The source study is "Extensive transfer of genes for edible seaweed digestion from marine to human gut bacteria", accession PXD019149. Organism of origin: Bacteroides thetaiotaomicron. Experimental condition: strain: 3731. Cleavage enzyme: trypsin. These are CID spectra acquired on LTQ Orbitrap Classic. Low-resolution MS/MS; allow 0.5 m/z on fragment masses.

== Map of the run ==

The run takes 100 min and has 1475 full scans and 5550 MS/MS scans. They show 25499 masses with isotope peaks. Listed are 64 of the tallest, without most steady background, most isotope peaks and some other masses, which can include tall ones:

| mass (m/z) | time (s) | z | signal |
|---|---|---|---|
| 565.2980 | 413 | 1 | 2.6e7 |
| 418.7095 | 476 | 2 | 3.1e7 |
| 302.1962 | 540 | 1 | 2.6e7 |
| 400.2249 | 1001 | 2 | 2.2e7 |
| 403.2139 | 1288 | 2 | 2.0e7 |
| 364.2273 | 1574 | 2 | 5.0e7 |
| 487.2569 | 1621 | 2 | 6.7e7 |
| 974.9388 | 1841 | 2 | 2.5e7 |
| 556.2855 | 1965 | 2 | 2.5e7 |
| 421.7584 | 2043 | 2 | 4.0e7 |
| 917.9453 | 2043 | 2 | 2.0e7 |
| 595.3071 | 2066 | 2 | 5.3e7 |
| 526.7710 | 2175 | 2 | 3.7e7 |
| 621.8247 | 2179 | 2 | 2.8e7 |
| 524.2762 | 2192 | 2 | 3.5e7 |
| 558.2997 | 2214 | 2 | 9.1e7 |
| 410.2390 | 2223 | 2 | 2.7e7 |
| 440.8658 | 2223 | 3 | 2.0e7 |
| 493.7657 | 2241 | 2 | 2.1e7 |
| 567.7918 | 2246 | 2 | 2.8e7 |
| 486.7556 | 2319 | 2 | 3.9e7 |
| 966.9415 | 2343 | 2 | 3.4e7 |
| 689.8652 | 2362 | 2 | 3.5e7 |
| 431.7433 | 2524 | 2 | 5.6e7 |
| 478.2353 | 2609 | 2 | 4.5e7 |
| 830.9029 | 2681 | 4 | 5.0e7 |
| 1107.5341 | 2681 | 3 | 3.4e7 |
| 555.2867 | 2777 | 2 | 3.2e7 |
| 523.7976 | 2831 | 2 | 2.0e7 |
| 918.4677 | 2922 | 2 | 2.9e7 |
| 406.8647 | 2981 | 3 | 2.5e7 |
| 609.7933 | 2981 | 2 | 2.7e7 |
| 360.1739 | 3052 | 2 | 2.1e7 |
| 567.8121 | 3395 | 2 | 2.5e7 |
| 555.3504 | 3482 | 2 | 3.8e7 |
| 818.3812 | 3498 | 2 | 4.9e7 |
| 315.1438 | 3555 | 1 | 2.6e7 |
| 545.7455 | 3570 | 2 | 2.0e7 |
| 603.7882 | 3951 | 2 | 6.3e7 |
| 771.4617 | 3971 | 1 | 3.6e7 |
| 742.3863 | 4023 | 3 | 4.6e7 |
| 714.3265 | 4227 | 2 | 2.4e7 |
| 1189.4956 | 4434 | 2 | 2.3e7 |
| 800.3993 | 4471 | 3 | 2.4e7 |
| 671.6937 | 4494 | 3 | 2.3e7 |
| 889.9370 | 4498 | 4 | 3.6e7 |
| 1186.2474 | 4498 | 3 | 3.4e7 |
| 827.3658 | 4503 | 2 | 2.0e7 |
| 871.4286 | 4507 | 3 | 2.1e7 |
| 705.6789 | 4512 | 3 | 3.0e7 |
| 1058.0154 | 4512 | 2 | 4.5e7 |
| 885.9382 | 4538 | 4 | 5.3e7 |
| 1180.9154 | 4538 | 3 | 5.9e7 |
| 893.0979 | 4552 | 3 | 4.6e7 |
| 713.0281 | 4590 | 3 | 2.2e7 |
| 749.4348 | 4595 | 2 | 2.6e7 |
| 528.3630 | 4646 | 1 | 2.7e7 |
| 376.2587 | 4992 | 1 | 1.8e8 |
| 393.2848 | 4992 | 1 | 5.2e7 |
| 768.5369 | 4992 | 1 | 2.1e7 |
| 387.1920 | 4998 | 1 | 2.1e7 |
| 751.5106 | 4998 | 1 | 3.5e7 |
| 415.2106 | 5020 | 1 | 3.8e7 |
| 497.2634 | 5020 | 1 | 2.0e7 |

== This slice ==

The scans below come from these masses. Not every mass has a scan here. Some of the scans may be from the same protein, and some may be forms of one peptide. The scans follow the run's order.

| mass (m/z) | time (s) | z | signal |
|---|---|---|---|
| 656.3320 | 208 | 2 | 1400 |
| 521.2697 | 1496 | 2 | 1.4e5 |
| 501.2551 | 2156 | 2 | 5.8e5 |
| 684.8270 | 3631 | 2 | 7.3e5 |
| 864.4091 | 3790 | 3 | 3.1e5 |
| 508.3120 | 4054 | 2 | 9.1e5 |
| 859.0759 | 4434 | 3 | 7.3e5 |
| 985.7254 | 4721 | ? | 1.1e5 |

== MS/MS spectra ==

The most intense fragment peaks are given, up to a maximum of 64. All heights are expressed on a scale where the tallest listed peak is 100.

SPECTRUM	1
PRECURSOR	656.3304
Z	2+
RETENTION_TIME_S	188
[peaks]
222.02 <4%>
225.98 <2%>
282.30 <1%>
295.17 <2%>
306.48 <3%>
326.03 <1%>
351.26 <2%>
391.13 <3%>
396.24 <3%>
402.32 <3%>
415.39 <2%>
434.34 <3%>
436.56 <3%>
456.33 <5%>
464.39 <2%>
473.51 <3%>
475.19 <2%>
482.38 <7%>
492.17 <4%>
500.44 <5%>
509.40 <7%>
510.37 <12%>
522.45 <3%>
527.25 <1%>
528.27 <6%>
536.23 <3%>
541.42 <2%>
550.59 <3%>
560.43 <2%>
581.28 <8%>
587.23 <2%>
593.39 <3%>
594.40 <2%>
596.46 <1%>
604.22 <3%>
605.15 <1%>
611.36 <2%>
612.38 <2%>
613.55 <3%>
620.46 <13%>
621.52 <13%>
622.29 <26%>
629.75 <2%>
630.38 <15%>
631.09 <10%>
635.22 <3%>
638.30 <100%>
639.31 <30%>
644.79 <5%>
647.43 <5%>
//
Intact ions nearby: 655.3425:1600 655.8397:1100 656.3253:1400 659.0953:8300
Sequence: no reliable match

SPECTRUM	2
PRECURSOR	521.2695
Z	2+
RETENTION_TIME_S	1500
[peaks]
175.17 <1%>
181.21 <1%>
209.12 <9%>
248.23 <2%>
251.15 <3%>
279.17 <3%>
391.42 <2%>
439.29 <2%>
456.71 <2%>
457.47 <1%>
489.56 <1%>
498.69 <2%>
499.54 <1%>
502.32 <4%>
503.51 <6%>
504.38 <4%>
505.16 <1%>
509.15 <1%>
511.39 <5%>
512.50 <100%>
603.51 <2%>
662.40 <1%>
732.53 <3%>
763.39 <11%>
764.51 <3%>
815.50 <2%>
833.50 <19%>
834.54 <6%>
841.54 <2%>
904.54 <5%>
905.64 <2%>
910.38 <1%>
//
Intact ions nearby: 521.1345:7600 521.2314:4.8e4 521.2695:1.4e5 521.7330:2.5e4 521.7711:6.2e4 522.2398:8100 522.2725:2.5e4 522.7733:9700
Sequence: HATEVLSER
How sure: very strong
Source protein: ATP-dependent dethiobiotin synthetase BioD (bioD, Q8A7S8)
Matched peaks: 512.50 p-H2O 2+ | 833.50 y7 | 209.12 b2 | 834.54 y7 13C | 904.54 y8 | 732.53 y6 | 815.50 y7-H2O | 603.51 y5 | 905.64 y8 13C | 439.29 b4 | 175.17 y1 | 181.21 a2

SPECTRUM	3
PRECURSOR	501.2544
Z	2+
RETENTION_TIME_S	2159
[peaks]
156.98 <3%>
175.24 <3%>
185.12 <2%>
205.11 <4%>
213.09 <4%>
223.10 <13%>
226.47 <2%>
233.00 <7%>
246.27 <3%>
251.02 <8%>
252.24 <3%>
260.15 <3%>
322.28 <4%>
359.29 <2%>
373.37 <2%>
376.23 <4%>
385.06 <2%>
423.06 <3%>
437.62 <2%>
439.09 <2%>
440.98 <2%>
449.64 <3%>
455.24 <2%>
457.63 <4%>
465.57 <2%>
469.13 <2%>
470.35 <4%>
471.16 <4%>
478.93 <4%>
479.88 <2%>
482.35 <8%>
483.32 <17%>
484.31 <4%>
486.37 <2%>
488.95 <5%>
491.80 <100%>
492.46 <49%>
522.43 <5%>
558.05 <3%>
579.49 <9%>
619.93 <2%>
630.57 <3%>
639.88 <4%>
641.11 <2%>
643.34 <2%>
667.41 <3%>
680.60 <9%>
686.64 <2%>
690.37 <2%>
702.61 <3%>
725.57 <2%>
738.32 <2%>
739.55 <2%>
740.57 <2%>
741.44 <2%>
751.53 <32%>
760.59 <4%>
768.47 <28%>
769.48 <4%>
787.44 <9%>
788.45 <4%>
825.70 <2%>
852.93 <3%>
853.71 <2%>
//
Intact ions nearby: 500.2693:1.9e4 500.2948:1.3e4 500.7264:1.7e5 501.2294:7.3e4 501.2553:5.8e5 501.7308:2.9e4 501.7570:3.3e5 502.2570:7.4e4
Sequence: SYATGYLAR
How sure: very strong
Source protein: ATP-dependent dethiobiotin synthetase BioD (bioD, Q8A7S8)
Matched peaks: 491.80 p-H2O 2+ | 751.53 y7 | 223.10 a2 | 680.60 y6 | 579.49 y5 | 251.02 b2 | 522.43 y4 | 322.28 b3 | 246.27 y2 | 175.24 y1 | 643.34 b6

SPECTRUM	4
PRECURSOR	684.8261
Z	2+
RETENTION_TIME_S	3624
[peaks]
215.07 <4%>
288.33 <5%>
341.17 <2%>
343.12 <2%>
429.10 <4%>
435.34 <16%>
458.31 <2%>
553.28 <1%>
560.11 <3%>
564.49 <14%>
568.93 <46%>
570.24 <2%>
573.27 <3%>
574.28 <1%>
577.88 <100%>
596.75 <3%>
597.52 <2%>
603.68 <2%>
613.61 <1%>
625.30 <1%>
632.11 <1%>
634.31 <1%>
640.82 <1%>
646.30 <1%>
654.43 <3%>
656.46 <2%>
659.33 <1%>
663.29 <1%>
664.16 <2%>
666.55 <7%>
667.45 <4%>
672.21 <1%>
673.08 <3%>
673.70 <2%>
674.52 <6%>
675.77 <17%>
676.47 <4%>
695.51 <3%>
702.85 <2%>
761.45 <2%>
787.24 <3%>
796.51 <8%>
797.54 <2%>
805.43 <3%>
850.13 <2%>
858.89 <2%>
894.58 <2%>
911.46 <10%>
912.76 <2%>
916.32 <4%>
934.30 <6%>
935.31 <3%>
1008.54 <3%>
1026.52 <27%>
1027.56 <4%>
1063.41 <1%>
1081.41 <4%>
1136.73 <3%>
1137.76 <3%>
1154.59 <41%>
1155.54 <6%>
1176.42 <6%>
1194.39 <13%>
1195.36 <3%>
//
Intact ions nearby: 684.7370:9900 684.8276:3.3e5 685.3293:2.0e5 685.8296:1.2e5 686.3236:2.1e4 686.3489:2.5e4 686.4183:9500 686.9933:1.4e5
Sequence: TIQDDTMEFIR
How sure: very strong
Source protein: ATP-dependent dethiobiotin synthetase BioD (bioD, Q8A7S8)
Matched peaks: 577.88 y9 2+ | 568.93 y9-H2O 2+ | 1154.59 y9 | 1026.52 y8 | 675.77 p-H2O 2+ | 435.34 y3 | 564.49 y4 | 1194.39 b10 | 911.46 y7 | 796.51 y6 | 934.30 b8 | 1155.54 y9 13C | 674.52 b6 | 288.33 y2 | 1027.56 y8 13C | 916.32 b8-H2O | 1081.41 b9 | 215.07 b2 | 805.43 b7 | 695.51 y5 | 1008.54 y8-H2O | 573.27 b5 | 787.24 b7-H2O | 1195.36 b10 13C | 935.31 b8 13C | 656.46 b6-H2O | 797.54 y6 13C | 458.31 b4 | 894.58 y7-NH3 | 574.28 b5 13C

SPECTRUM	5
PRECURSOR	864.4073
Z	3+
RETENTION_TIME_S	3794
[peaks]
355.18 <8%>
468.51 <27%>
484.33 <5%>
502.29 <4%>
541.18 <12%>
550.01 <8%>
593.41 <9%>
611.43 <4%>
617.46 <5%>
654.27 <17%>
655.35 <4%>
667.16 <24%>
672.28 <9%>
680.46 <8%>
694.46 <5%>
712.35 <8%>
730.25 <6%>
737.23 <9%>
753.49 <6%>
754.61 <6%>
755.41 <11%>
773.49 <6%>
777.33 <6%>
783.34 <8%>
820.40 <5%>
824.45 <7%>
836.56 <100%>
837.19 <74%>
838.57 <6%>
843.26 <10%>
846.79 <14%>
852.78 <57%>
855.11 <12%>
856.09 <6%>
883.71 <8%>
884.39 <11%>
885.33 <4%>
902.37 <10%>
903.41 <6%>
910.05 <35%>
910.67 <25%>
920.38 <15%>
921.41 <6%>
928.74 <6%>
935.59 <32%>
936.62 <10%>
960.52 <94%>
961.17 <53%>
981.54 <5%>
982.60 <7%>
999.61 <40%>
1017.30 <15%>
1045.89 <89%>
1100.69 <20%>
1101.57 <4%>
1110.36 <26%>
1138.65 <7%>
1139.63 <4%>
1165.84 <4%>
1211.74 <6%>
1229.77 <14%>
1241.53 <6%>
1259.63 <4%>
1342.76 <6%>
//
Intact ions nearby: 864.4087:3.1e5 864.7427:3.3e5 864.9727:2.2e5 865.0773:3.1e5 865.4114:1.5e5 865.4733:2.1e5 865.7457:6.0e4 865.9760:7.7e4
Sequence: EDQEGLTM[+15.9949]PEIFSYPASPHLASR
How sure: very strong
Source protein: ATP-dependent dethiobiotin synthetase BioD (bioD, Q8A7S8)
Matched peaks: 836.56 y15 2+ | 960.52 y17 2+ | 1045.89 y19 2+ | 910.05 y16 2+ | 935.59 y9 | 468.51 y9 2+ | 1110.36 y20 2+ | 667.16 y12 2+ | 654.27 b6-H2O | 1017.30 y18 2+ or b9 | 920.38 b8 | 541.18 b5-H2O | 755.41 b7-H2O | 902.37 b8-H2O | 936.62 y9 13C | 672.28 b6 | 593.41 y11 2+ | 550.01 y10 2+ | 680.46 y6 | 355.18 b3-H2O | 838.57 y8 | 773.49 b7 | 921.41 b8 13C | 1241.53 b11-H2O | 502.29 b4 | 1259.63 b11

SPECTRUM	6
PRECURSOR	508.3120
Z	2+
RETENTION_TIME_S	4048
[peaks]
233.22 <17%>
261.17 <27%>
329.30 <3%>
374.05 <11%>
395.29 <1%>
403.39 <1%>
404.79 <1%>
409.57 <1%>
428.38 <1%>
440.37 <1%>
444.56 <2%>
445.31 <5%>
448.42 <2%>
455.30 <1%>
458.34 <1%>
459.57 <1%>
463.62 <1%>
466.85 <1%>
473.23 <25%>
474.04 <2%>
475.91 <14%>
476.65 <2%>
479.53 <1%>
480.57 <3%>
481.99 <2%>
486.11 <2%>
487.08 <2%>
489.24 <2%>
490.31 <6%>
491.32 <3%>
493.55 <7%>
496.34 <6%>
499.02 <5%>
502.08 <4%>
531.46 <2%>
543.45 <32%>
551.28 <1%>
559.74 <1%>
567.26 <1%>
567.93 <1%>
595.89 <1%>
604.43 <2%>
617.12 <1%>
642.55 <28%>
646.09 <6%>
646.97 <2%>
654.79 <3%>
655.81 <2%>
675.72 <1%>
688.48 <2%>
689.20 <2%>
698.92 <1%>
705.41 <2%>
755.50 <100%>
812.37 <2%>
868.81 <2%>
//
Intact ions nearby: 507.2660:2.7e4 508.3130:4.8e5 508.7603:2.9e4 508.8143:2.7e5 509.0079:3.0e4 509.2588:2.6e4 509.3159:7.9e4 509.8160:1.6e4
Sequence: FLLVPEIGK
How sure: very strong
Source protein: ATP-dependent dethiobiotin synthetase BioD (bioD, Q8A7S8)
Matched peaks: 755.50 y7 | 543.45 y5 | 642.55 y6 | 261.17 b2 | 473.23 b4 | 233.22 a2 | 374.05 b3 | 445.31 a4 | 812.37 b7 | 474.04 b4 13C

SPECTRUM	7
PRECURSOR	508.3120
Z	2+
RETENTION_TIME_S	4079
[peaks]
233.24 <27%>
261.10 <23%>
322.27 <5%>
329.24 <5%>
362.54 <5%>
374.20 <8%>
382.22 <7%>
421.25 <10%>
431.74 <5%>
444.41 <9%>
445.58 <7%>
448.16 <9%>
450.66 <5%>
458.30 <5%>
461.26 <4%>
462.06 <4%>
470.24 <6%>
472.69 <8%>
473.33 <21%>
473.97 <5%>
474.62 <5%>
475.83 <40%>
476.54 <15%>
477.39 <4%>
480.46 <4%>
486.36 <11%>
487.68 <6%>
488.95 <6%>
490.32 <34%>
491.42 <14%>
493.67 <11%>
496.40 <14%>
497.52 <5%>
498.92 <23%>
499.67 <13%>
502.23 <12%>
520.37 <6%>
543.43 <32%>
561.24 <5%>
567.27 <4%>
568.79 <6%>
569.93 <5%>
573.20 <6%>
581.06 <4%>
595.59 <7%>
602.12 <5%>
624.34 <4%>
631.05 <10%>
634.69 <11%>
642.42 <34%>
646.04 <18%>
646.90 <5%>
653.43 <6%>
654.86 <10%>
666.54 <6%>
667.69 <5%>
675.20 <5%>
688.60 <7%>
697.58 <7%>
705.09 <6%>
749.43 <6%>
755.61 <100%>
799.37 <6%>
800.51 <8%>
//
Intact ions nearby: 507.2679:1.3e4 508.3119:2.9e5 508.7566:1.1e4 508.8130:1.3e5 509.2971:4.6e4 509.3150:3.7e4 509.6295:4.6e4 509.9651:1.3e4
Same precursor as scan 6. Recurring here: scan 6's b2, b3, b4, y5, y6 and y7.
Sequence: FLLVPEIGK
How sure: strong
Source protein: ATP-dependent dethiobiotin synthetase BioD (bioD, Q8A7S8)
Matched peaks: 755.61 y7 | 642.42 y6 | 543.43 y5 | 233.24 a2 | 261.10 b2 | 473.33 b4 | 374.20 b3 | 624.34 y6-H2O

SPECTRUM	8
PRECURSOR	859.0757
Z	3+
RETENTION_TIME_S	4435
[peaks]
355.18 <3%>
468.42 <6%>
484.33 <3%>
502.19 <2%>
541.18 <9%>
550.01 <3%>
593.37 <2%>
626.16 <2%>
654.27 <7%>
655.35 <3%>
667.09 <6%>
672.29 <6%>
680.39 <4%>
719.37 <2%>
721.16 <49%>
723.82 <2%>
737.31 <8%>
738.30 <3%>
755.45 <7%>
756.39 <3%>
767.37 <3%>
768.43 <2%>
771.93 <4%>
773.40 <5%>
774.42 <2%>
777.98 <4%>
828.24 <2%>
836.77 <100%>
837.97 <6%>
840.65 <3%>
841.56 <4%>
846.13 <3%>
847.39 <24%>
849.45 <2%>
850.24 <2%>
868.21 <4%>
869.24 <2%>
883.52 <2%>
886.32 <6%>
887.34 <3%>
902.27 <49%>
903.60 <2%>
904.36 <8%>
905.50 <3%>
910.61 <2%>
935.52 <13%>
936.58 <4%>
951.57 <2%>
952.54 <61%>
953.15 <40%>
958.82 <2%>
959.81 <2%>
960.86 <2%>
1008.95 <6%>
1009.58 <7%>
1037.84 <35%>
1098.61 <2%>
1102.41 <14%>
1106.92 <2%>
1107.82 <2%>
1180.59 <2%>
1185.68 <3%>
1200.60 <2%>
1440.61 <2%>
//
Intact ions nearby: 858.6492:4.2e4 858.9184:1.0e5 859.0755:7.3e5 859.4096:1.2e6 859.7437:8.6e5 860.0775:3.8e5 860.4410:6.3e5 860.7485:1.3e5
Relative to scan 5, the neutral mass is about 15.99 Da lighter. The peaks in common include scan 5's b4, b6, b7, y6, y9, y9 2+ and y15 2+. Shifted by that mass, divided by the ion's charge: that scan's b8 to 904.36, y16 2+ to 902.27, y17 2+ to 952.54, y19 2+ to 1037.84.
Sequence: EDQEGLTMPEIFSYPASPHLASR
How sure: very strong
Source protein: ATP-dependent dethiobiotin synthetase BioD (bioD, Q8A7S8)
Matched peaks: 836.77 y15 2+ | 952.54 y17 2+ | 902.27 y16 2+ | 1037.84 y19 2+ | 1102.41 y20 2+ or a10 | 935.52 y9 | 541.18 b5-H2O | 904.36 b8 | 654.27 b6-H2O | 672.29 b6 | 1008.95 y18 2+ | 468.42 y9 2+ | 886.32 b8-H2O | 773.40 b7 | 680.39 y6 | 936.58 y9 13C | 355.18 b3-H2O | 767.37 y7 | 1185.68 y11 | 905.50 b8 13C | 774.42 b7 13C | 502.19 b4 | 768.43 y7 13C | 1098.61 y10

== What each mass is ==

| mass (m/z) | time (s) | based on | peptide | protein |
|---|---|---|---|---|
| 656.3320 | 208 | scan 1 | unassigned | - |
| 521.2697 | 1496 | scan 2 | HATEVLSER | bioD |
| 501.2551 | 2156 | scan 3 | SYATGYLAR | bioD |
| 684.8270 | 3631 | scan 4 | TIQDDTMEFIR | bioD |
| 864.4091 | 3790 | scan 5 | EDQEGLTM[+15.9949]PEIFSYPASPHLASR | bioD |
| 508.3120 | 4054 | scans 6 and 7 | FLLVPEIGK | bioD |
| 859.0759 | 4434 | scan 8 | EDQEGLTMPEIFSYPASPHLASR | bioD |
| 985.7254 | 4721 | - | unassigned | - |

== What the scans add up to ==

- Scans 2, 3, 4, 5, 6, 7 and 8: 5 peptides of ATP-dependent dethiobiotin synthetase BioD (bioD, Q8A7S8). These scans cover residues 18-26, 66-88, 101-109, 185-195 and 207-215 of its 215 residues.